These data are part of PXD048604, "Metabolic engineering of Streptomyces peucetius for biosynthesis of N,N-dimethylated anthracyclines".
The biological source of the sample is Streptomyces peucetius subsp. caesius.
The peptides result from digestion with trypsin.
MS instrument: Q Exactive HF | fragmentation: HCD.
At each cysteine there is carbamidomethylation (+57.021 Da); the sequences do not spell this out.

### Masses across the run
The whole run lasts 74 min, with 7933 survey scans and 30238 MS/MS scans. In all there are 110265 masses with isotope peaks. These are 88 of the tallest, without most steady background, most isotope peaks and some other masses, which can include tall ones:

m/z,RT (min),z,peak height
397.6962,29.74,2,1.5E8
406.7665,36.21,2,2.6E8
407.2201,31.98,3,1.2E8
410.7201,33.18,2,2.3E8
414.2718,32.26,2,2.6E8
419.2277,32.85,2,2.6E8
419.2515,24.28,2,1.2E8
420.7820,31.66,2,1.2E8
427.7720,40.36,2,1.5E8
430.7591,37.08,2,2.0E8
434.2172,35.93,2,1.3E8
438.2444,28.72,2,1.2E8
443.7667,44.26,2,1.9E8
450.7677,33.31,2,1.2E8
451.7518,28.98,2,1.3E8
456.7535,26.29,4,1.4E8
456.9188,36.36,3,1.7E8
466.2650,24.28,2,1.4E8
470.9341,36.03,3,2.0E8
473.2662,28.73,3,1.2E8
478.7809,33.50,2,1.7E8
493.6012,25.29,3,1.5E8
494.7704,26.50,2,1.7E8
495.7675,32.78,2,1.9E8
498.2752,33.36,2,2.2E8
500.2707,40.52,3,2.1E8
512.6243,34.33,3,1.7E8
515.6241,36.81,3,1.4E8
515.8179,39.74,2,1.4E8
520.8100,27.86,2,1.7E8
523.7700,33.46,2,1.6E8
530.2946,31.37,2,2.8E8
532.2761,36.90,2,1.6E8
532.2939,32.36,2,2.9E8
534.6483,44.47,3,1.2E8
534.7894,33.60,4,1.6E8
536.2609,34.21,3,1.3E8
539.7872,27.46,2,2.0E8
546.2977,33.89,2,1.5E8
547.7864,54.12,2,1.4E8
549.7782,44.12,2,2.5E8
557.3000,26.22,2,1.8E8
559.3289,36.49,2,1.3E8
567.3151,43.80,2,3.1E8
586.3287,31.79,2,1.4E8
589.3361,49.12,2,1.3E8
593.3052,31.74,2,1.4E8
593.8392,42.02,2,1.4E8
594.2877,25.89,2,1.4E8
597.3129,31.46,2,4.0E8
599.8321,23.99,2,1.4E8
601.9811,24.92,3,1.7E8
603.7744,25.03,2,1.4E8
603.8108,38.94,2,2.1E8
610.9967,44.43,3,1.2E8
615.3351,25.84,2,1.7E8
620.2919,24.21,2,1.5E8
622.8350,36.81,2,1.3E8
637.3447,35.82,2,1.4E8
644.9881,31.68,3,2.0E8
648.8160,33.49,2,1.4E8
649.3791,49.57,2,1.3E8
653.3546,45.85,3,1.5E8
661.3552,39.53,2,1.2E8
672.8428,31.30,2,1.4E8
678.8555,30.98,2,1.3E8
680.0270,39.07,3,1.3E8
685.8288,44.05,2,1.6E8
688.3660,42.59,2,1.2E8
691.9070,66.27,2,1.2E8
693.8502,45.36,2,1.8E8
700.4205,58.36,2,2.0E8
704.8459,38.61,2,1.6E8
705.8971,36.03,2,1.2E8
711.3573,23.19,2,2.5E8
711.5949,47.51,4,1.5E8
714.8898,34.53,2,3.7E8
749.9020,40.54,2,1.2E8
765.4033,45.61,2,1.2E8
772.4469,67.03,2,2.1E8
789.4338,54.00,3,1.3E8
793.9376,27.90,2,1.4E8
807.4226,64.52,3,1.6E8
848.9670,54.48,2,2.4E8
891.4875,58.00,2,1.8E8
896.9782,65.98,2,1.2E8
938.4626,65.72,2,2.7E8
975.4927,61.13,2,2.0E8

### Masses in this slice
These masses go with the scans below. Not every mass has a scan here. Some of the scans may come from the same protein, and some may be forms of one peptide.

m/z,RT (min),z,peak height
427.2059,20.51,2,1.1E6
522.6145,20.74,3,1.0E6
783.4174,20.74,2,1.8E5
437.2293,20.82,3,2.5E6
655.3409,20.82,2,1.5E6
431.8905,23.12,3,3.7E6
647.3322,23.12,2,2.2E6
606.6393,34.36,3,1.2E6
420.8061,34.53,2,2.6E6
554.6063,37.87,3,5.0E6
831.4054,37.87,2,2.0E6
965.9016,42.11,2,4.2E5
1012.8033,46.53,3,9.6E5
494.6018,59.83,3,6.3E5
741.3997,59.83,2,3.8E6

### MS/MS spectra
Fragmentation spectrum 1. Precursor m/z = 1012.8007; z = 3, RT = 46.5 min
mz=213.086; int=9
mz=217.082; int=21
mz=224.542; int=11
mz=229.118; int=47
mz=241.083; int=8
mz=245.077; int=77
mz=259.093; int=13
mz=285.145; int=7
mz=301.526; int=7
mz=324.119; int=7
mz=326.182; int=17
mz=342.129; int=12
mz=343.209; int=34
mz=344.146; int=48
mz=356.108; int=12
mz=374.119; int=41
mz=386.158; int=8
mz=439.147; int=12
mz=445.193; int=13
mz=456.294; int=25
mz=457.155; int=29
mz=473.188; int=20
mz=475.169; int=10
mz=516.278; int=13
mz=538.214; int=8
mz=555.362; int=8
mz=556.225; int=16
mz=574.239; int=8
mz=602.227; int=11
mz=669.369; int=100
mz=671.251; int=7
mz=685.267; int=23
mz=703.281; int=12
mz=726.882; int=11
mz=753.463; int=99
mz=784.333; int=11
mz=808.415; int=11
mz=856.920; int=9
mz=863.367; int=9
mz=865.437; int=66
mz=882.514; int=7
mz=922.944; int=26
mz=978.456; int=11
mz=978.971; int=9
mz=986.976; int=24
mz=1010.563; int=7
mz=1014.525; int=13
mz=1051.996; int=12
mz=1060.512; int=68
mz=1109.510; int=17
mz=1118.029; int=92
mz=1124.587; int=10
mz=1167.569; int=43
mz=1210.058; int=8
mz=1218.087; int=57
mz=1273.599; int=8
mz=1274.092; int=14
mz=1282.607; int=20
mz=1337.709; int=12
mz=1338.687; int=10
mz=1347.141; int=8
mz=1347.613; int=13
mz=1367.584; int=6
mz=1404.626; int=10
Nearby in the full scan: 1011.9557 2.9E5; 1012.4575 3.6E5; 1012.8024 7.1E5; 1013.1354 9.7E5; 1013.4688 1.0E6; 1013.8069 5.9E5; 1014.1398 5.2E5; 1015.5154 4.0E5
Likeliest peptide: DIDEETVDFQDNYDGRNQEPTVLPAR
P(correct): 0.99
Protein: DNA gyrase subunit A (gyrA, A0ABY6I8N7)
Peak assignments:
mz=213.086; int=9; id=unassigned
mz=217.082; int=21; id=int. DE-CO
mz=224.542; int=11; id=unassigned
mz=229.118; int=47; id=b2
mz=241.083; int=8; id=int. EE-H2O
mz=245.077; int=77; id=int. DE
mz=259.093; int=13; id=int. EE
mz=285.145; int=7; id=unassigned
mz=301.526; int=7; id=unassigned
mz=324.119; int=7; id=unassigned
mz=326.182; int=17; id=y3-NH3
mz=342.129; int=12; id=unassigned
mz=343.209; int=34; id=y3
mz=344.146; int=48; id=b3
mz=356.108; int=12; id=int. DEE-H2O
mz=374.119; int=41; id=int. DEE
mz=386.158; int=8; id=unassigned
mz=439.147; int=12; id=unassigned
mz=445.193; int=13; id=a4
mz=456.294; int=25; id=y4
mz=457.155; int=29; id=unassigned
mz=473.188; int=20; id=b4
mz=475.169; int=10; id=int. DEET
mz=516.278; int=13; id=unassigned
mz=538.214; int=8; id=unassigned
mz=555.362; int=8; id=y5
mz=556.225; int=16; id=unassigned
mz=574.239; int=8; id=a5
mz=602.227; int=11; id=b5
mz=669.369; int=100; id=y12²⁺
mz=671.251; int=7; id=unassigned
mz=685.267; int=23; id=b6-H2O
mz=703.281; int=12; id=b6
mz=726.882; int=11; id=y13²⁺
mz=753.463; int=99; id=y7
mz=784.333; int=11; id=b7-H2O
mz=808.415; int=11; id=y14²⁺
mz=856.920; int=9; id=y15-NH3²⁺
mz=863.367; int=9; id=unassigned
mz=865.437; int=66; id=y15²⁺
mz=882.514; int=7; id=y8
mz=922.944; int=26; id=y16²⁺
mz=978.456; int=11; id=y17-NH3²⁺
mz=978.971; int=9; id=unassigned
mz=986.976; int=24; id=y17²⁺
mz=1010.563; int=7; id=y9
mz=1014.525; int=13; id=unassigned
mz=1051.996; int=12; id=y18-NH3²⁺
mz=1060.512; int=68; id=y18²⁺
mz=1109.510; int=17; id=y19-NH3²⁺
mz=1118.029; int=92; id=y19²⁺
mz=1124.587; int=10; id=unassigned
mz=1167.569; int=43; id=y20²⁺
mz=1210.058; int=8; id=unassigned
mz=1218.087; int=57; id=y21²⁺
mz=1273.599; int=8; id=y22-H2O²⁺
mz=1274.092; int=14; id=y22-NH3²⁺
mz=1282.607; int=20; id=y22²⁺
mz=1337.709; int=12; id=unassigned
mz=1338.687; int=10; id=unassigned
mz=1347.141; int=8; id=unassigned
mz=1347.613; int=13; id=unassigned
mz=1367.584; int=6; id=unassigned
mz=1404.626; int=10; id=unassigned

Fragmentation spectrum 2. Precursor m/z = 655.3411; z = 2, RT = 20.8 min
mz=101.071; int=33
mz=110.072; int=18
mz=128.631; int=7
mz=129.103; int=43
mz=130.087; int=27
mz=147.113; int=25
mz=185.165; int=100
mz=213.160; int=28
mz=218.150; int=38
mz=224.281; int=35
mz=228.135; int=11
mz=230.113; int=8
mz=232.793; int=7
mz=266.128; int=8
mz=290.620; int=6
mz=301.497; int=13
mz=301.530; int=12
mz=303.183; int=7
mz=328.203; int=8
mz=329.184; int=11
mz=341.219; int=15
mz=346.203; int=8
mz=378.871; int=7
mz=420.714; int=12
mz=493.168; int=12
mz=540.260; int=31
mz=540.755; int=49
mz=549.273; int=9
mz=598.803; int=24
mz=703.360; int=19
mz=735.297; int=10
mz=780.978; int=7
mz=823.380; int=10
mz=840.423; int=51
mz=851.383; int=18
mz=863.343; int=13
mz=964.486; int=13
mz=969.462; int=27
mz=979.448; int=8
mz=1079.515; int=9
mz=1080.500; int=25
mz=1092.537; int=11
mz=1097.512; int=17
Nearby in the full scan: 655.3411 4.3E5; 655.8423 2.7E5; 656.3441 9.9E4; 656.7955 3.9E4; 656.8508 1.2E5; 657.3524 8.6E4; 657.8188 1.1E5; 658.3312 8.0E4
Likeliest peptide: IVQEHDELQAK
P(correct): 0.99
Protein: DNA gyrase subunit A (gyrA, A0ABY6I8N7)
Peak assignments:
mz=101.071; int=33; id=immonium Q
mz=110.072; int=18; id=immonium H
mz=128.631; int=7; id=unassigned
mz=129.103; int=43; id=y1-H2O
mz=130.087; int=27; id=y1-NH3
mz=147.113; int=25; id=y1
mz=185.165; int=100; id=a2
mz=213.160; int=28; id=b2
mz=218.150; int=38; id=y2
mz=224.281; int=35; id=unassigned
mz=228.135; int=11; id=int. VQ
mz=230.113; int=8; id=unassigned
mz=232.793; int=7; id=unassigned
mz=266.128; int=8; id=unassigned
mz=290.620; int=6; id=unassigned
mz=301.497; int=13; id=unassigned
mz=301.530; int=12; id=unassigned
mz=303.183; int=7; id=unassigned
mz=328.203; int=8; id=unassigned
mz=329.184; int=11; id=y3-NH3
mz=341.219; int=15; id=b3
mz=346.203; int=8; id=y3
mz=378.871; int=7; id=unassigned
mz=420.714; int=12; id=y7²⁺
mz=493.168; int=12; id=unassigned
mz=540.260; int=31; id=y9-H2O²⁺
mz=540.755; int=49; id=y9-NH3²⁺
mz=549.273; int=9; id=y9²⁺
mz=598.803; int=24; id=y10²⁺
mz=703.360; int=19; id=y6
mz=735.297; int=10; id=unassigned
mz=780.978; int=7; id=unassigned
mz=823.380; int=10; id=y7-NH3
mz=840.423; int=51; id=y7
mz=851.383; int=18; id=b7
mz=863.343; int=13; id=unassigned
mz=964.486; int=13; id=b8
mz=969.462; int=27; id=y8
mz=979.448; int=8; id=unassigned
mz=1079.515; int=9; id=y9-H2O
mz=1080.500; int=25; id=y9-NH3
mz=1092.537; int=11; id=b9
mz=1097.512; int=17; id=y9

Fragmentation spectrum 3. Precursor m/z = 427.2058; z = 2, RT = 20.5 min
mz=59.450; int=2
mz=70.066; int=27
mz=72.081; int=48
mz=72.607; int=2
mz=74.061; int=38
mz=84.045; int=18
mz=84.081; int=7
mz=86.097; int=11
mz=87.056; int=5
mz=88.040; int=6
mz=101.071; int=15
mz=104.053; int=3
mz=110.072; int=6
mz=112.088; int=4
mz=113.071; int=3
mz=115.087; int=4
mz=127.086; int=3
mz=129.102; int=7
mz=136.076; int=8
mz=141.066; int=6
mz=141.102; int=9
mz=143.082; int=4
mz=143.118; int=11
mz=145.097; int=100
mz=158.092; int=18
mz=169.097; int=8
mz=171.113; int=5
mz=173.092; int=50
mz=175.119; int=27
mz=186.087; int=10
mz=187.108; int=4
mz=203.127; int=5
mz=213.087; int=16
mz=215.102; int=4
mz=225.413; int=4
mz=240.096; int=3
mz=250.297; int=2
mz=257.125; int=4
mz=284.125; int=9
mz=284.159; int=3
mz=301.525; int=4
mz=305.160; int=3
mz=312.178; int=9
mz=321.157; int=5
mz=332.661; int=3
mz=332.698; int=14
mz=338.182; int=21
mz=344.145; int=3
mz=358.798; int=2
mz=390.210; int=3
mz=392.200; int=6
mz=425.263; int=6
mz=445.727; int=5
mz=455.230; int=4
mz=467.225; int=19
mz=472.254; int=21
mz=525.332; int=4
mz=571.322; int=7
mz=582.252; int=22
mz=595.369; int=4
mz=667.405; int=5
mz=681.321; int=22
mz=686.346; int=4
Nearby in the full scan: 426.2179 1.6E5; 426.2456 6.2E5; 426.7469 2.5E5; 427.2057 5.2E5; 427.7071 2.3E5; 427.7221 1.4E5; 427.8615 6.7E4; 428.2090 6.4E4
Likeliest peptide: TAVDEYR
P(correct): 0.99
Protein: DNA gyrase subunit A (gyrA, A0ABY6I8N7)
Peak assignments:
mz=59.450; int=2; id=unassigned
mz=70.066; int=27; id=unassigned
mz=72.081; int=48; id=immonium V
mz=72.607; int=2; id=unassigned
mz=74.061; int=38; id=a1
mz=84.045; int=18; id=immonium E-H2O
mz=84.081; int=7; id=unassigned
mz=86.097; int=11; id=unassigned
mz=87.056; int=5; id=unassigned
mz=88.040; int=6; id=immonium D
mz=101.071; int=15; id=unassigned
mz=104.053; int=3; id=unassigned
mz=110.072; int=6; id=unassigned
mz=112.088; int=4; id=immonium R-NH3
mz=113.071; int=3; id=unassigned
mz=115.087; int=4; id=unassigned
mz=127.086; int=3; id=unassigned
mz=129.102; int=7; id=unassigned
mz=136.076; int=8; id=immonium Y
mz=141.066; int=6; id=unassigned
mz=141.102; int=9; id=unassigned
mz=143.082; int=4; id=unassigned
mz=143.118; int=11; id=int. AV-CO
mz=145.097; int=100; id=a2
mz=158.092; int=18; id=y1-NH3
mz=169.097; int=8; id=unassigned
mz=171.113; int=5; id=int. AV
mz=173.092; int=50; id=b2
mz=175.119; int=27; id=y1
mz=186.087; int=10; id=unassigned
mz=187.108; int=4; id=int. VD-CO
mz=203.127; int=5; id=unassigned
mz=213.087; int=16; id=unassigned
mz=215.102; int=4; id=int. VD
mz=225.413; int=4; id=unassigned
mz=240.096; int=3; id=unassigned
mz=250.297; int=2; id=unassigned
mz=257.125; int=4; id=unassigned
mz=284.125; int=9; id=unassigned
mz=284.159; int=3; id=unassigned
mz=301.525; int=4; id=unassigned
mz=305.160; int=3; id=unassigned
mz=312.178; int=9; id=unassigned
mz=321.157; int=5; id=y2-NH3
mz=332.661; int=3; id=unassigned
mz=332.698; int=14; id=unassigned
mz=338.182; int=21; id=y2
mz=344.145; int=3; id=int. VDE
mz=358.798; int=2; id=unassigned
mz=390.210; int=3; id=unassigned
mz=392.200; int=6; id=unassigned
mz=425.263; int=6; id=unassigned
mz=445.727; int=5; id=unassigned
mz=455.230; int=4; id=unassigned
mz=467.225; int=19; id=y3
mz=472.254; int=21; id=unassigned
mz=525.332; int=4; id=unassigned
mz=571.322; int=7; id=unassigned
mz=582.252; int=22; id=y4
mz=595.369; int=4; id=unassigned
mz=667.405; int=5; id=unassigned
mz=681.321; int=22; id=y5
mz=686.346; int=4; id=unassigned

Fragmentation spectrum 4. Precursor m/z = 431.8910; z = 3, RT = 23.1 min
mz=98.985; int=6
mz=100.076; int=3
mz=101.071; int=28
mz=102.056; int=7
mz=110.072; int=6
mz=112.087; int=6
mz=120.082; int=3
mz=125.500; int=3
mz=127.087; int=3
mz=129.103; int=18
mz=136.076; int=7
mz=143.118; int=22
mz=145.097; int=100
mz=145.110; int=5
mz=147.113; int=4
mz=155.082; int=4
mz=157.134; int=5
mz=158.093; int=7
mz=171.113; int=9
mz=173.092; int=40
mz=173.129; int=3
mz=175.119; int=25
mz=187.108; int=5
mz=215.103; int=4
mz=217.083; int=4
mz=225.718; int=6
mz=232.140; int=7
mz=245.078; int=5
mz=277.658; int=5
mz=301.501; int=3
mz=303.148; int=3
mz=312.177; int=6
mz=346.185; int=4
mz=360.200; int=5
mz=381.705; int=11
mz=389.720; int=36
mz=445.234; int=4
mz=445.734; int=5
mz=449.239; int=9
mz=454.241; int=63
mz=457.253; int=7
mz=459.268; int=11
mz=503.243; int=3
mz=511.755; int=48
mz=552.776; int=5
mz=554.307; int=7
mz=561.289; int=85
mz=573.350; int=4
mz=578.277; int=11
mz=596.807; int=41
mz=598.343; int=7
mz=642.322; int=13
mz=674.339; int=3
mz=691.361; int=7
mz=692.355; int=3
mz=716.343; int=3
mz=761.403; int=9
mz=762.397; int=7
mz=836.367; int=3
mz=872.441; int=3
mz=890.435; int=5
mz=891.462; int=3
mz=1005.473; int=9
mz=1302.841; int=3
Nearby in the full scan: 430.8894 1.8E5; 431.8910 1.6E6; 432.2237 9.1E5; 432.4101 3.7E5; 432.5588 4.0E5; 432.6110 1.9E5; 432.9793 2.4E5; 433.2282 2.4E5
Likeliest peptide: TAVDEYRVQGR
P(correct): 0.99
Protein: DNA gyrase subunit A (gyrA, A0ABY6I8N7)
Peak assignments:
mz=98.985; int=6; id=unassigned
mz=100.076; int=3; id=unassigned
mz=101.071; int=28; id=immonium Q
mz=102.056; int=7; id=immonium E
mz=110.072; int=6; id=unassigned
mz=112.087; int=6; id=immonium R-NH3
mz=120.082; int=3; id=unassigned
mz=125.500; int=3; id=unassigned
mz=127.087; int=3; id=unassigned
mz=129.103; int=18; id=unassigned
mz=136.076; int=7; id=immonium Y
mz=143.118; int=22; id=int. AV-CO
mz=145.097; int=100; id=a2
mz=145.110; int=5; id=unassigned
mz=147.113; int=4; id=unassigned
mz=155.082; int=4; id=b2-H2O
mz=157.134; int=5; id=unassigned
mz=158.093; int=7; id=y1-NH3
mz=171.113; int=9; id=int. AV
mz=173.092; int=40; id=b2
mz=173.129; int=3; id=unassigned
mz=175.119; int=25; id=y1
mz=187.108; int=5; id=int. VD-CO
mz=215.103; int=4; id=int. VD
mz=217.083; int=4; id=int. DE-CO
mz=225.718; int=6; id=unassigned
mz=232.140; int=7; id=y2
mz=245.078; int=5; id=int. DE
mz=277.658; int=5; id=unassigned
mz=301.501; int=3; id=unassigned
mz=303.148; int=3; id=unassigned
mz=312.177; int=6; id=unassigned
mz=346.185; int=4; id=unassigned
mz=360.200; int=5; id=y3
mz=381.705; int=11; id=unassigned
mz=389.720; int=36; id=y6²⁺
mz=445.234; int=4; id=y7-H2O²⁺
mz=445.734; int=5; id=unassigned
mz=449.239; int=9; id=unassigned
mz=454.241; int=63; id=y7²⁺
mz=457.253; int=7; id=unassigned
mz=459.268; int=11; id=y4
mz=503.243; int=3; id=y8-NH3²⁺
mz=511.755; int=48; id=y8²⁺
mz=552.776; int=5; id=y9-NH3²⁺
mz=554.307; int=7; id=unassigned
mz=561.289; int=85; id=y9²⁺
mz=573.350; int=4; id=unassigned
mz=578.277; int=11; id=unassigned
mz=596.807; int=41; id=y10²⁺
mz=598.343; int=7; id=y5-NH3
mz=642.322; int=13; id=unassigned
mz=674.339; int=3; id=unassigned
mz=691.361; int=7; id=unassigned
mz=692.355; int=3; id=unassigned
mz=716.343; int=3; id=unassigned
mz=761.403; int=9; id=y6-NH3
mz=762.397; int=7; id=unassigned
mz=836.367; int=3; id=unassigned
mz=872.441; int=3; id=unassigned
mz=890.435; int=5; id=unassigned
mz=891.462; int=3; id=unassigned
mz=1005.473; int=9; id=y8-NH3
mz=1302.841; int=3; id=unassigned

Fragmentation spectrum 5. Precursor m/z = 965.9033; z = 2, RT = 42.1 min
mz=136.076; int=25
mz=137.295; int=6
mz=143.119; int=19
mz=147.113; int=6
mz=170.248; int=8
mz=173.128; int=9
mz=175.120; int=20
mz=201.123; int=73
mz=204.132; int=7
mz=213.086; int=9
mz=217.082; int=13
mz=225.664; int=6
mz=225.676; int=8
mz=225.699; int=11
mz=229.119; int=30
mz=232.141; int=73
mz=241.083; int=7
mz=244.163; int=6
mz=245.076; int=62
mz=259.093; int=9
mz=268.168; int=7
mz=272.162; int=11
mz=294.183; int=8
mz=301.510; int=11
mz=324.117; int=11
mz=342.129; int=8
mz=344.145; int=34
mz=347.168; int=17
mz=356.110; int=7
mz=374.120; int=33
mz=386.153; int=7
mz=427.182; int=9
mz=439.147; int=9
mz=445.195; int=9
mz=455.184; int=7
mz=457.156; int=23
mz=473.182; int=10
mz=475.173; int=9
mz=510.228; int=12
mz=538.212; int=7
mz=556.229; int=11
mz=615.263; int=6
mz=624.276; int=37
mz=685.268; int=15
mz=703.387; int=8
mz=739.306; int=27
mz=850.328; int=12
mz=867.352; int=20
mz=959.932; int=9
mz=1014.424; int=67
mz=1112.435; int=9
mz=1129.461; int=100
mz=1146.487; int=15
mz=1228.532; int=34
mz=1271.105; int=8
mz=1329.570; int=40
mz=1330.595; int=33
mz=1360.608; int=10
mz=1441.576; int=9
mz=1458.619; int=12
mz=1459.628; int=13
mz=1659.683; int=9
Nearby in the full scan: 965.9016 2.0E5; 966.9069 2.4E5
Relative to scan 1, the neutral mass is about 1105.59 Da lighter. Recurring here: that scan's b2, b3 and b4.
Likeliest peptide: DIDEETVDFQDNYDGR
P(correct): 0.99
Protein: DNA gyrase subunit A (gyrA, A0ABY6I8N7)
Peak assignments:
mz=136.076; int=25; id=immonium Y
mz=137.295; int=6; id=unassigned
mz=143.119; int=19; id=unassigned
mz=147.113; int=6; id=unassigned
mz=170.248; int=8; id=unassigned
mz=173.128; int=9; id=unassigned
mz=175.120; int=20; id=y1
mz=201.123; int=73; id=a2
mz=204.132; int=7; id=unassigned
mz=213.086; int=9; id=unassigned
mz=217.082; int=13; id=int. DE-CO
mz=225.664; int=6; id=unassigned
mz=225.676; int=8; id=unassigned
mz=225.699; int=11; id=unassigned
mz=229.119; int=30; id=b2
mz=232.141; int=73; id=y2
mz=241.083; int=7; id=int. EE-H2O
mz=244.163; int=6; id=unassigned
mz=245.076; int=62; id=int. DE
mz=259.093; int=9; id=int. EE
mz=268.168; int=7; id=unassigned
mz=272.162; int=11; id=unassigned
mz=294.183; int=8; id=unassigned
mz=301.510; int=11; id=unassigned
mz=324.117; int=11; id=unassigned
mz=342.129; int=8; id=unassigned
mz=344.145; int=34; id=b3
mz=347.168; int=17; id=y3
mz=356.110; int=7; id=int. DEE-H2O
mz=374.120; int=33; id=int. DEE
mz=386.153; int=7; id=unassigned
mz=427.182; int=9; id=unassigned
mz=439.147; int=9; id=unassigned
mz=445.195; int=9; id=a4
mz=455.184; int=7; id=b4-H2O
mz=457.156; int=23; id=unassigned
mz=473.182; int=10; id=b4
mz=475.173; int=9; id=unassigned
mz=510.228; int=12; id=y4
mz=538.212; int=7; id=unassigned
mz=556.229; int=11; id=y9-H2O²⁺
mz=615.263; int=6; id=unassigned
mz=624.276; int=37; id=y5
mz=685.268; int=15; id=b6-H2O
mz=703.387; int=8; id=unassigned
mz=739.306; int=27; id=y6
mz=850.328; int=12; id=y7-NH3
mz=867.352; int=20; id=y7
mz=959.932; int=9; id=unassigned
mz=1014.424; int=67; id=y8
mz=1112.435; int=9; id=y9-NH3
mz=1129.461; int=100; id=y9
mz=1146.487; int=15; id=unassigned
mz=1228.532; int=34; id=y10
mz=1271.105; int=8; id=unassigned
mz=1329.570; int=40; id=y11
mz=1330.595; int=33; id=unassigned
mz=1360.608; int=10; id=unassigned
mz=1441.576; int=9; id=y12-NH3
mz=1458.619; int=12; id=y12
mz=1459.628; int=13; id=y12 iso1
mz=1659.683; int=9; id=unassigned

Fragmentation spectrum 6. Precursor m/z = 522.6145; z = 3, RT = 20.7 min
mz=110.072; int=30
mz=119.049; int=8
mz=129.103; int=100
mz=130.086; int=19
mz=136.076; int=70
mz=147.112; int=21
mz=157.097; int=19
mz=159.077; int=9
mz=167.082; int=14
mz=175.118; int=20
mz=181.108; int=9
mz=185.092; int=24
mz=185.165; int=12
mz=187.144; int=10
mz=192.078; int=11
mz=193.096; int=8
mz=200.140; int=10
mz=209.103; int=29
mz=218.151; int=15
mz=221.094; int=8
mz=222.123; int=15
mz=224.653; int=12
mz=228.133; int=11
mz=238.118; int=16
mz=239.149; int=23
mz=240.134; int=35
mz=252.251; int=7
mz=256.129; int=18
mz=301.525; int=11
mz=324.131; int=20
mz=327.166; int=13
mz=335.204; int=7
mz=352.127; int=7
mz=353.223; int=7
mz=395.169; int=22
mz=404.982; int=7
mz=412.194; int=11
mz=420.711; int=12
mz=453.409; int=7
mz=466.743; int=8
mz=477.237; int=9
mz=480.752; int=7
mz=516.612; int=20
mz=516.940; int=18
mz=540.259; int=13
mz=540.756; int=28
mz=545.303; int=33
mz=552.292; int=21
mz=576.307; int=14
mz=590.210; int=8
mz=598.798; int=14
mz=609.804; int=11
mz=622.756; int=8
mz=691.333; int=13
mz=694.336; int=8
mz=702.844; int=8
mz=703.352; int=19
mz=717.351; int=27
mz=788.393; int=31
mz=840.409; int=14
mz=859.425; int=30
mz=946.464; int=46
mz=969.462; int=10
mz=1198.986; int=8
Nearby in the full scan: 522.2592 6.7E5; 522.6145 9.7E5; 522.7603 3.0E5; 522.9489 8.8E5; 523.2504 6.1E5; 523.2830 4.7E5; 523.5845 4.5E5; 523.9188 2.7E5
Against scan 2, this peptide measures about 256.15 Da heavier. Recurring here: scan 2's y1, y2, y6, y7, y7²⁺, y8 and y10²⁺.
Likeliest peptide: QKIVQEHDELQAK
P(correct): 0.99
Protein: DNA gyrase subunit A (gyrA, A0ABY6I8N7)
Peak assignments:
mz=110.072; int=30; id=immonium H
mz=119.049; int=8; id=unassigned
mz=129.103; int=100; id=y1-H2O
mz=130.086; int=19; id=y1-NH3
mz=136.076; int=70; id=unassigned
mz=147.112; int=21; id=y1
mz=157.097; int=19; id=unassigned
mz=159.077; int=9; id=unassigned
mz=167.082; int=14; id=unassigned
mz=175.118; int=20; id=unassigned
mz=181.108; int=9; id=unassigned
mz=185.092; int=24; id=unassigned
mz=185.165; int=12; id=unassigned
mz=187.144; int=10; id=unassigned
mz=192.078; int=11; id=unassigned
mz=193.096; int=8; id=unassigned
mz=200.140; int=10; id=y2-H2O
mz=209.103; int=29; id=unassigned
mz=218.151; int=15; id=y2
mz=221.094; int=8; id=unassigned
mz=222.123; int=15; id=unassigned
mz=224.653; int=12; id=unassigned
mz=228.133; int=11; id=unassigned
mz=238.118; int=16; id=unassigned
mz=239.149; int=23; id=b2-H2O
mz=240.134; int=35; id=b2-NH3
mz=252.251; int=7; id=unassigned
mz=256.129; int=18; id=unassigned
mz=301.525; int=11; id=unassigned
mz=324.131; int=20; id=unassigned
mz=327.166; int=13; id=unassigned
mz=335.204; int=7; id=unassigned
mz=352.127; int=7; id=unassigned
mz=353.223; int=7; id=b3-NH3
mz=395.169; int=22; id=int. QEH
mz=404.982; int=7; id=unassigned
mz=412.194; int=11; id=y7-NH3²⁺
mz=420.711; int=12; id=y7²⁺
mz=453.409; int=7; id=unassigned
mz=466.743; int=8; id=unassigned
mz=477.237; int=9; id=unassigned
mz=480.752; int=7; id=b8-H2O²⁺
mz=516.612; int=20; id=precursor-H2O³⁺
mz=516.940; int=18; id=precursor-NH3³⁺
mz=540.259; int=13; id=y9-H2O²⁺
mz=540.756; int=28; id=y9-NH3²⁺
mz=545.303; int=33; id=unassigned
mz=552.292; int=21; id=unassigned
mz=576.307; int=14; id=unassigned
mz=590.210; int=8; id=unassigned
mz=598.798; int=14; id=y10²⁺
mz=609.804; int=11; id=unassigned
mz=622.756; int=8; id=unassigned
mz=691.333; int=13; id=unassigned
mz=694.336; int=8; id=unassigned
mz=702.844; int=8; id=unassigned
mz=703.352; int=19; id=y6
mz=717.351; int=27; id=unassigned
mz=788.393; int=31; id=unassigned
mz=840.409; int=14; id=y7
mz=859.425; int=30; id=unassigned
mz=946.464; int=46; id=unassigned
mz=969.462; int=10; id=y8
mz=1198.986; int=8; id=unassigned

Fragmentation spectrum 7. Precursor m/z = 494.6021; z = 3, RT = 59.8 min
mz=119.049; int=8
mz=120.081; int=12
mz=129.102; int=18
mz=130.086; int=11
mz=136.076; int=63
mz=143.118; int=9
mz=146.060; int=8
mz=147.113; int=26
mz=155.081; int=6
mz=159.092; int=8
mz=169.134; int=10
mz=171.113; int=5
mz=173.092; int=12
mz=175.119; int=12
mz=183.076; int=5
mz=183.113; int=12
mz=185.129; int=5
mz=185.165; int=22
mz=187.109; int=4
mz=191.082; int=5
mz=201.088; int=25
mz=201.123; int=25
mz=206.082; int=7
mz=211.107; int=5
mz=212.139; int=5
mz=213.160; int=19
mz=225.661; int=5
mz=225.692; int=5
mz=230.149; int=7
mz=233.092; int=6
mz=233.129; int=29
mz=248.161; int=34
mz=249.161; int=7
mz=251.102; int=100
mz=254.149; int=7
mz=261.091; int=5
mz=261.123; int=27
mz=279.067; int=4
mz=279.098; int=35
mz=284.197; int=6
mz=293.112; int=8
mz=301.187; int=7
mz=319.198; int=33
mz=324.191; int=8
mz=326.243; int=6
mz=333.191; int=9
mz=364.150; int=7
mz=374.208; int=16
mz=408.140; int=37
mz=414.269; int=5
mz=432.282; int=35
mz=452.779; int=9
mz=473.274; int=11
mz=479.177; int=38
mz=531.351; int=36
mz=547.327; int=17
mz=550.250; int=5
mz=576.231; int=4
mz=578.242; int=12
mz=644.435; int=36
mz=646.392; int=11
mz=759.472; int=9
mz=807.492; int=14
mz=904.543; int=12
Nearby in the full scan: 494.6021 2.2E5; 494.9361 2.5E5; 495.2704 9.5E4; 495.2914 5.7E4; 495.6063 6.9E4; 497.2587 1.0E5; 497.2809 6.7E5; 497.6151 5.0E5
Likeliest peptide: DYEAVPYLVLATK
P(correct): 0.99
Protein: DNA gyrase subunit A (gyrA, A0ABY6I8N7)
Peak assignments:
mz=119.049; int=8; id=unassigned
mz=120.081; int=12; id=unassigned
mz=129.102; int=18; id=y1-H2O
mz=130.086; int=11; id=y1-NH3
mz=136.076; int=63; id=immonium Y
mz=143.118; int=9; id=int. AV-CO
mz=146.060; int=8; id=unassigned
mz=147.113; int=26; id=y1
mz=155.081; int=6; id=int. AT-H2O
mz=159.092; int=8; id=unassigned
mz=169.134; int=10; id=unassigned
mz=171.113; int=5; id=int. AV
mz=173.092; int=12; id=int. AT
mz=175.119; int=12; id=unassigned
mz=183.076; int=5; id=int. EA-H2O
mz=183.113; int=12; id=unassigned
mz=185.129; int=5; id=int. LA
mz=185.165; int=22; id=int. LV-CO
mz=187.109; int=4; id=unassigned
mz=191.082; int=5; id=unassigned
mz=201.088; int=25; id=int. EA
mz=201.123; int=25; id=unassigned
mz=206.082; int=7; id=unassigned
mz=211.107; int=5; id=unassigned
mz=212.139; int=5; id=unassigned
mz=213.160; int=19; id=int. LV
mz=225.661; int=5; id=unassigned
mz=225.692; int=5; id=unassigned
mz=230.149; int=7; id=y2-H2O
mz=233.092; int=6; id=unassigned
mz=233.129; int=29; id=int. PY-CO
mz=248.161; int=34; id=y2
mz=249.161; int=7; id=unassigned
mz=251.102; int=100; id=a2
mz=254.149; int=7; id=unassigned
mz=261.091; int=5; id=b2-H2O
mz=261.123; int=27; id=int. PY
mz=279.067; int=4; id=unassigned
mz=279.098; int=35; id=b2
mz=284.197; int=6; id=int. VLA
mz=293.112; int=8; id=int. YE
mz=301.187; int=7; id=y3-H2O
mz=319.198; int=33; id=y3
mz=324.191; int=8; id=unassigned
mz=326.243; int=6; id=int. LVL
mz=333.191; int=9; id=unassigned
mz=364.150; int=7; id=int. YEA
mz=374.208; int=16; id=int. PYL
mz=408.140; int=37; id=b3
mz=414.269; int=5; id=y4-H2O
mz=432.282; int=35; id=y4
mz=452.779; int=9; id=y8²⁺
mz=473.274; int=11; id=int. VPYL
mz=479.177; int=38; id=b4
mz=531.351; int=36; id=y5
mz=547.327; int=17; id=unassigned
mz=550.250; int=5; id=a5
mz=576.231; int=4; id=unassigned
mz=578.242; int=12; id=b5
mz=644.435; int=36; id=y6
mz=646.392; int=11; id=unassigned
mz=759.472; int=9; id=unassigned
mz=807.492; int=14; id=y7
mz=904.543; int=12; id=y8

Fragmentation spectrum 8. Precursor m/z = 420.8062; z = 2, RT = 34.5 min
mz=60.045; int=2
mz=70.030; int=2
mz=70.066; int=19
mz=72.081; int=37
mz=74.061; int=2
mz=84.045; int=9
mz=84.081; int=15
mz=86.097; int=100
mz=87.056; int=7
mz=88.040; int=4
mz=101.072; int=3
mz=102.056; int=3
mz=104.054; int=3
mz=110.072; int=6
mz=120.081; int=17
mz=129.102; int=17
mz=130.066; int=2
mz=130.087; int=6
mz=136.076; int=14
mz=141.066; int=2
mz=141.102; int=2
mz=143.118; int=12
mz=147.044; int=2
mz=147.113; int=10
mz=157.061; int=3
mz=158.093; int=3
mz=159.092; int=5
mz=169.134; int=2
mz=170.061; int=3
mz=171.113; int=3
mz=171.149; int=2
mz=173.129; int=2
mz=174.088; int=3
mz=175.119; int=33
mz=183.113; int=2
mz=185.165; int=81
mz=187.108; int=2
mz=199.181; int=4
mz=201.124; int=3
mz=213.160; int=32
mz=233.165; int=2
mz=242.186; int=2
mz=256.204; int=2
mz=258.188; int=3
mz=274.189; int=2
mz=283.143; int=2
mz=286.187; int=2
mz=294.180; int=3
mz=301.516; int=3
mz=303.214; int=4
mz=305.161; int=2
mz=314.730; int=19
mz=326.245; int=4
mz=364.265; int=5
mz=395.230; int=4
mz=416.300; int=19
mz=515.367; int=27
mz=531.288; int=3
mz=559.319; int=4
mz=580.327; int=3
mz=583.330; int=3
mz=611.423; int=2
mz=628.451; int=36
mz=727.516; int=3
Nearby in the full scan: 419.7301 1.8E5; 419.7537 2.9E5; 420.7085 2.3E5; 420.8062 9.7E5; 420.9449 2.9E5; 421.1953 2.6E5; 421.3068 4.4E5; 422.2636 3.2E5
Likeliest peptide: LVIVLKR
P(correct): 0.99
Protein: DNA gyrase subunit A (gyrA, A0ABY6I8N7)
Peak assignments:
mz=60.045; int=2; id=unassigned
mz=70.030; int=2; id=unassigned
mz=70.066; int=19; id=unassigned
mz=72.081; int=37; id=immonium V
mz=74.061; int=2; id=unassigned
mz=84.045; int=9; id=unassigned
mz=84.081; int=15; id=immonium K-NH3
mz=86.097; int=100; id=immonium L/I
mz=87.056; int=7; id=unassigned
mz=88.040; int=4; id=unassigned
mz=101.072; int=3; id=unassigned
mz=102.056; int=3; id=unassigned
mz=104.054; int=3; id=unassigned
mz=110.072; int=6; id=unassigned
mz=120.081; int=17; id=unassigned
mz=129.102; int=17; id=unassigned
mz=130.066; int=2; id=unassigned
mz=130.087; int=6; id=unassigned
mz=136.076; int=14; id=unassigned
mz=141.066; int=2; id=unassigned
mz=141.102; int=2; id=unassigned
mz=143.118; int=12; id=unassigned
mz=147.044; int=2; id=unassigned
mz=147.113; int=10; id=unassigned
mz=157.061; int=3; id=unassigned
mz=158.093; int=3; id=y1-NH3
mz=159.092; int=5; id=unassigned
mz=169.134; int=2; id=unassigned
mz=170.061; int=3; id=unassigned
mz=171.113; int=3; id=unassigned
mz=171.149; int=2; id=unassigned
mz=173.129; int=2; id=unassigned
mz=174.088; int=3; id=unassigned
mz=175.119; int=33; id=y1
mz=183.113; int=2; id=unassigned
mz=185.165; int=81; id=a2
mz=187.108; int=2; id=unassigned
mz=199.181; int=4; id=unassigned
mz=201.124; int=3; id=unassigned
mz=213.160; int=32; id=b2
mz=233.165; int=2; id=unassigned
mz=242.186; int=2; id=int. LK
mz=256.204; int=2; id=unassigned
mz=258.188; int=3; id=y4²⁺
mz=274.189; int=2; id=unassigned
mz=283.143; int=2; id=unassigned
mz=286.187; int=2; id=y2-NH3
mz=294.180; int=3; id=unassigned
mz=301.516; int=3; id=unassigned
mz=303.214; int=4; id=y2
mz=305.161; int=2; id=unassigned
mz=314.730; int=19; id=y5²⁺
mz=326.245; int=4; id=b3
mz=364.265; int=5; id=y6²⁺
mz=395.230; int=4; id=unassigned
mz=416.300; int=19; id=y3
mz=515.367; int=27; id=y4
mz=531.288; int=3; id=unassigned
mz=559.319; int=4; id=unassigned
mz=580.327; int=3; id=unassigned
mz=583.330; int=3; id=unassigned
mz=611.423; int=2; id=y5-NH3
mz=628.451; int=36; id=y5
mz=727.516; int=3; id=y6

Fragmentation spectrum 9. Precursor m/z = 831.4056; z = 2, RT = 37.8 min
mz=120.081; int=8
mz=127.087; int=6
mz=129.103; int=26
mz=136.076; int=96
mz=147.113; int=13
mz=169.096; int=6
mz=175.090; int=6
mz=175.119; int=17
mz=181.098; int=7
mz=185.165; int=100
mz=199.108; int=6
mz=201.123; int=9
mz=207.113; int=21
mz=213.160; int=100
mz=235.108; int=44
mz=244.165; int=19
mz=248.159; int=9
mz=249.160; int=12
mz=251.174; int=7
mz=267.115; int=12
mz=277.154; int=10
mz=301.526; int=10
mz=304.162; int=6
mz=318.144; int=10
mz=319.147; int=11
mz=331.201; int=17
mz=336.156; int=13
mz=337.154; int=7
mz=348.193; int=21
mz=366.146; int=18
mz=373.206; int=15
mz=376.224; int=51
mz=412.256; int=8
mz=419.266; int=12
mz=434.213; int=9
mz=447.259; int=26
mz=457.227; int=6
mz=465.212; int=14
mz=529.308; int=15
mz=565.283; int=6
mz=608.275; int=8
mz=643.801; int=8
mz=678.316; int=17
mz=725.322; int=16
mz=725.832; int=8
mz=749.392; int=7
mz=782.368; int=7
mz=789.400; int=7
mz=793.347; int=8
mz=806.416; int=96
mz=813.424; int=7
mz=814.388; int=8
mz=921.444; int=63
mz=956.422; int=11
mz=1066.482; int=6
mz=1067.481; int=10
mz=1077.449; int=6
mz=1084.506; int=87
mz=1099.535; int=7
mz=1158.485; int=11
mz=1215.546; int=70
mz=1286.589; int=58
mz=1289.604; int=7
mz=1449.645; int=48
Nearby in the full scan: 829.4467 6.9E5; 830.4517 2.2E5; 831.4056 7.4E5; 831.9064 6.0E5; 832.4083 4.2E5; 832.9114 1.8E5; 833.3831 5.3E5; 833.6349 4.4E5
Likeliest peptide: VLYAMYDGGYRPEK
P(correct): 0.99
Protein: DNA gyrase subunit A (gyrA, A0ABY6I8N7)
Peak assignments:
mz=120.081; int=8; id=unassigned
mz=127.087; int=6; id=unassigned
mz=129.103; int=26; id=y1-H2O
mz=136.076; int=96; id=immonium Y
mz=147.113; int=13; id=y1
mz=169.096; int=6; id=unassigned
mz=175.090; int=6; id=unassigned
mz=175.119; int=17; id=unassigned
mz=181.098; int=7; id=unassigned
mz=185.165; int=100; id=a2
mz=199.108; int=6; id=unassigned
mz=201.123; int=9; id=unassigned
mz=207.113; int=21; id=int. YA-CO
mz=213.160; int=100; id=b2
mz=235.108; int=44; id=int. YA
mz=244.165; int=19; id=unassigned
mz=248.159; int=9; id=unassigned
mz=249.160; int=12; id=int. LY-CO
mz=251.174; int=7; id=unassigned
mz=267.115; int=12; id=unassigned
mz=277.154; int=10; id=int. LY
mz=301.526; int=10; id=unassigned
mz=304.162; int=6; id=unassigned
mz=318.144; int=10; id=unassigned
mz=319.147; int=11; id=unassigned
mz=331.201; int=17; id=unassigned
mz=336.156; int=13; id=unassigned
mz=337.154; int=7; id=unassigned
mz=348.193; int=21; id=int. LYA
mz=366.146; int=18; id=int. YAM
mz=373.206; int=15; id=y3
mz=376.224; int=51; id=b3
mz=412.256; int=8; id=unassigned
mz=419.266; int=12; id=a4
mz=434.213; int=9; id=int. GGYR
mz=447.259; int=26; id=b4
mz=457.227; int=6; id=unassigned
mz=465.212; int=14; id=unassigned
mz=529.308; int=15; id=y4
mz=565.283; int=6; id=unassigned
mz=608.275; int=8; id=y10²⁺
mz=643.801; int=8; id=y11²⁺
mz=678.316; int=17; id=unassigned
mz=725.322; int=16; id=y12²⁺
mz=725.832; int=8; id=unassigned
mz=749.392; int=7; id=y6
mz=782.368; int=7; id=unassigned
mz=789.400; int=7; id=unassigned
mz=793.347; int=8; id=unassigned
mz=806.416; int=96; id=y7
mz=813.424; int=7; id=unassigned
mz=814.388; int=8; id=unassigned
mz=921.444; int=63; id=y8
mz=956.422; int=11; id=unassigned
mz=1066.482; int=6; id=unassigned
mz=1067.481; int=10; id=y9-NH3
mz=1077.449; int=6; id=unassigned
mz=1084.506; int=87; id=y9
mz=1099.535; int=7; id=unassigned
mz=1158.485; int=11; id=unassigned
mz=1215.546; int=70; id=y10
mz=1286.589; int=58; id=y11
mz=1289.604; int=7; id=b11
mz=1449.645; int=48; id=y12

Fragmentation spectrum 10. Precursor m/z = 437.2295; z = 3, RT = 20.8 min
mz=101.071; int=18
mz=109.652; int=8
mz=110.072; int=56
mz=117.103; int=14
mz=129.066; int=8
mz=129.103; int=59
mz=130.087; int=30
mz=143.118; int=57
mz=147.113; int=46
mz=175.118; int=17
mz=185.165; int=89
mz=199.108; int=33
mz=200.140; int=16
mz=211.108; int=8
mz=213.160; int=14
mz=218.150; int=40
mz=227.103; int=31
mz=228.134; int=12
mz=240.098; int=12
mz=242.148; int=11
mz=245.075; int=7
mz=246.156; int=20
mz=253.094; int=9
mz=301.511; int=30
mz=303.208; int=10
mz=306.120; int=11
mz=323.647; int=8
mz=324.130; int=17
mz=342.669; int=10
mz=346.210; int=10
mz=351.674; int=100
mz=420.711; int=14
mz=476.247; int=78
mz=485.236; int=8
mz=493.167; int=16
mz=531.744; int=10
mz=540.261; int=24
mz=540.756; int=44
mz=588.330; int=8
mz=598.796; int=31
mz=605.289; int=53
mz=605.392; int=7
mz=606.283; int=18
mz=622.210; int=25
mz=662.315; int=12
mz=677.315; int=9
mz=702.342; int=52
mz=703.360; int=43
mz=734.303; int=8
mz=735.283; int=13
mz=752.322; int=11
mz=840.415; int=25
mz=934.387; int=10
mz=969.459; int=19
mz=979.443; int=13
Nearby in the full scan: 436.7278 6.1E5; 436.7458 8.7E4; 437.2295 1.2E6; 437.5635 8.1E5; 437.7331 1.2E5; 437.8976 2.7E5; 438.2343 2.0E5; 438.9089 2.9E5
Same neutral mass as scan 2, in a different charge state and at about the same time. The peaks in common include that scan's y1, y2, y3, y6, y7, y7²⁺, y8 and y10²⁺.
Likeliest peptide: IVQEHDELQAK
P(correct): 0.99
Protein: DNA gyrase subunit A (gyrA, A0ABY6I8N7)
Peak assignments:
mz=101.071; int=18; id=immonium Q
mz=109.652; int=8; id=unassigned
mz=110.072; int=56; id=immonium H
mz=117.103; int=14; id=unassigned
mz=129.066; int=8; id=unassigned
mz=129.103; int=59; id=y1-H2O
mz=130.087; int=30; id=y1-NH3
mz=143.118; int=57; id=unassigned
mz=147.113; int=46; id=y1
mz=175.118; int=17; id=unassigned
mz=185.165; int=89; id=a2
mz=199.108; int=33; id=unassigned
mz=200.140; int=16; id=y2-H2O
mz=211.108; int=8; id=unassigned
mz=213.160; int=14; id=b2
mz=218.150; int=40; id=y2
mz=227.103; int=31; id=unassigned
mz=228.134; int=12; id=unassigned
mz=240.098; int=12; id=unassigned
mz=242.148; int=11; id=unassigned
mz=245.075; int=7; id=unassigned
mz=246.156; int=20; id=unassigned
mz=253.094; int=9; id=unassigned
mz=301.511; int=30; id=unassigned
mz=303.208; int=10; id=unassigned
mz=306.120; int=11; id=unassigned
mz=323.647; int=8; id=unassigned
mz=324.130; int=17; id=unassigned
mz=342.669; int=10; id=unassigned
mz=346.210; int=10; id=y3
mz=351.674; int=100; id=unassigned
mz=420.711; int=14; id=y7²⁺
mz=476.247; int=78; id=unassigned
mz=485.236; int=8; id=y8²⁺
mz=493.167; int=16; id=unassigned
mz=531.744; int=10; id=unassigned
mz=540.261; int=24; id=y9-H2O²⁺
mz=540.756; int=44; id=y9-NH3²⁺
mz=588.330; int=8; id=y5
mz=598.796; int=31; id=y10²⁺
mz=605.289; int=53; id=unassigned
mz=605.392; int=7; id=unassigned
mz=606.283; int=18; id=unassigned
mz=622.210; int=25; id=unassigned
mz=662.315; int=12; id=unassigned
mz=677.315; int=9; id=unassigned
mz=702.342; int=52; id=unassigned
mz=703.360; int=43; id=y6
mz=734.303; int=8; id=unassigned
mz=735.283; int=13; id=unassigned
mz=752.322; int=11; id=unassigned
mz=840.415; int=25; id=y7
mz=934.387; int=10; id=unassigned
mz=969.459; int=19; id=y8
mz=979.443; int=13; id=unassigned

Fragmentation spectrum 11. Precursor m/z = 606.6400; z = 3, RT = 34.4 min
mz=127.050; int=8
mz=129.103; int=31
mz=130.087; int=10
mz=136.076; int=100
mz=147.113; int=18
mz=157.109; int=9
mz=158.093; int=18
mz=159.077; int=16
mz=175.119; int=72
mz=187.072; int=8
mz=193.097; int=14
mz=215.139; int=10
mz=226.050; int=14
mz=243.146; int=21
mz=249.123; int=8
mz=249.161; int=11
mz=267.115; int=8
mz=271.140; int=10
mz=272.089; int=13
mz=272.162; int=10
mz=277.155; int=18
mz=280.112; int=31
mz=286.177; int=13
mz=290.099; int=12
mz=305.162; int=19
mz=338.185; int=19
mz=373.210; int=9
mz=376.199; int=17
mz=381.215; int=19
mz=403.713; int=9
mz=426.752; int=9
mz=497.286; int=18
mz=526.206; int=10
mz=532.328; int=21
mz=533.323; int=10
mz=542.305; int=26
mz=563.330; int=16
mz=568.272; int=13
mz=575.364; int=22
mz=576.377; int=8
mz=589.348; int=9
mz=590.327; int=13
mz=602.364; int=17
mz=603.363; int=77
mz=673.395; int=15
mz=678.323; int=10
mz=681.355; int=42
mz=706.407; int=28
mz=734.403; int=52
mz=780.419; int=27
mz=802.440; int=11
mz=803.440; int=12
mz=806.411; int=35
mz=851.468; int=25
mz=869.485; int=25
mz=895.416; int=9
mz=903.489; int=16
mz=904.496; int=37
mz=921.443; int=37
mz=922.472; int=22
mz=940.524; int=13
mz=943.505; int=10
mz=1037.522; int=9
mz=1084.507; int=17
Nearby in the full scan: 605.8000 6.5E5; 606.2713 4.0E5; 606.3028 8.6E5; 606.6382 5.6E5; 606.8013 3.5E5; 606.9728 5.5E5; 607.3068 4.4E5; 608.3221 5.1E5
Relative to scan 9, this peptide measures about 156.10 Da heavier. Shared peaks include that scan's y1, y3, y7, y8 and y9. Shifted by that mass: scan 9's b3 to 532.328 (b4 here), b4 to 603.363 (b5 here).
Likeliest peptide: RVLYAMYDGGYRPEK
P(correct): 0.99
Protein: DNA gyrase subunit A (gyrA, A0ABY6I8N7)
Peak assignments:
mz=127.050; int=8; id=unassigned
mz=129.103; int=31; id=y1-H2O
mz=130.087; int=10; id=y1-NH3
mz=136.076; int=100; id=immonium Y
mz=147.113; int=18; id=y1
mz=157.109; int=9; id=unassigned
mz=158.093; int=18; id=unassigned
mz=159.077; int=16; id=unassigned
mz=175.119; int=72; id=unassigned
mz=187.072; int=8; id=unassigned
mz=193.097; int=14; id=unassigned
mz=215.139; int=10; id=unassigned
mz=226.050; int=14; id=unassigned
mz=243.146; int=21; id=unassigned
mz=249.123; int=8; id=unassigned
mz=249.161; int=11; id=unassigned
mz=267.115; int=8; id=unassigned
mz=271.140; int=10; id=unassigned
mz=272.089; int=13; id=unassigned
mz=272.162; int=10; id=unassigned
mz=277.155; int=18; id=unassigned
mz=280.112; int=31; id=unassigned
mz=286.177; int=13; id=unassigned
mz=290.099; int=12; id=unassigned
mz=305.162; int=19; id=unassigned
mz=338.185; int=19; id=unassigned
mz=373.210; int=9; id=y3
mz=376.199; int=17; id=unassigned
mz=381.215; int=19; id=unassigned
mz=403.713; int=9; id=y7²⁺
mz=426.752; int=9; id=unassigned
mz=497.286; int=18; id=unassigned
mz=526.206; int=10; id=unassigned
mz=532.328; int=21; id=b4
mz=533.323; int=10; id=unassigned
mz=542.305; int=26; id=unassigned
mz=563.330; int=16; id=unassigned
mz=568.272; int=13; id=unassigned
mz=575.364; int=22; id=a5
mz=576.377; int=8; id=unassigned
mz=589.348; int=9; id=unassigned
mz=590.327; int=13; id=unassigned
mz=602.364; int=17; id=unassigned
mz=603.363; int=77; id=b5
mz=673.395; int=15; id=unassigned
mz=678.323; int=10; id=unassigned
mz=681.355; int=42; id=unassigned
mz=706.407; int=28; id=a6
mz=734.403; int=52; id=b6
mz=780.419; int=27; id=unassigned
mz=802.440; int=11; id=unassigned
mz=803.440; int=12; id=unassigned
mz=806.411; int=35; id=y7
mz=851.468; int=25; id=unassigned
mz=869.485; int=25; id=unassigned
mz=895.416; int=9; id=unassigned
mz=903.489; int=16; id=unassigned
mz=904.496; int=37; id=unassigned
mz=921.443; int=37; id=y8
mz=922.472; int=22; id=unassigned
mz=940.524; int=13; id=unassigned
mz=943.505; int=10; id=unassigned
mz=1037.522; int=9; id=unassigned
mz=1084.507; int=17; id=y9

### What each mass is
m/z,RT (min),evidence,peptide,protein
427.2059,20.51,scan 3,TAVDEYR,gyrA
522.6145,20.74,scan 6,QKIVQEHDELQAK,gyrA
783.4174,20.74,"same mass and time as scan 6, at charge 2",QKIVQEHDELQAK,gyrA
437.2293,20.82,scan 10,IVQEHDELQAK,gyrA
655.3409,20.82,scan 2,IVQEHDELQAK,gyrA
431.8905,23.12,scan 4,TAVDEYRVQGR,gyrA
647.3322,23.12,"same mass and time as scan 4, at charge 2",TAVDEYRVQGR,gyrA
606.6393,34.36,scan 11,RVLYAMYDGGYRPEK,gyrA
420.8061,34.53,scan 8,LVIVLKR,gyrA
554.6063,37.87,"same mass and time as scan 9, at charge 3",VLYAMYDGGYRPEK,gyrA
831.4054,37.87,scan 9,VLYAMYDGGYRPEK,gyrA
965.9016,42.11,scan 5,DIDEETVDFQDNYDGR,gyrA
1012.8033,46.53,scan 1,DIDEETVDFQDNYDGRNQEPTVLPAR,gyrA
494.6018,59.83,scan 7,DYEAVPYLVLATK,gyrA
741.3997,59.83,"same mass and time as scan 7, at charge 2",DYEAVPYLVLATK,gyrA

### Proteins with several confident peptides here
- Scans 1, 2, 3, 4, 5, 6, 7, 8, 9, 10 and 11: 10 peptides of DNA gyrase subunit A (gyrA, A0ABY6I8N7). These scans cover residues 62-76, 152-177, 321-327, 456-468, 623-635 and 747-757 of its 867 residues.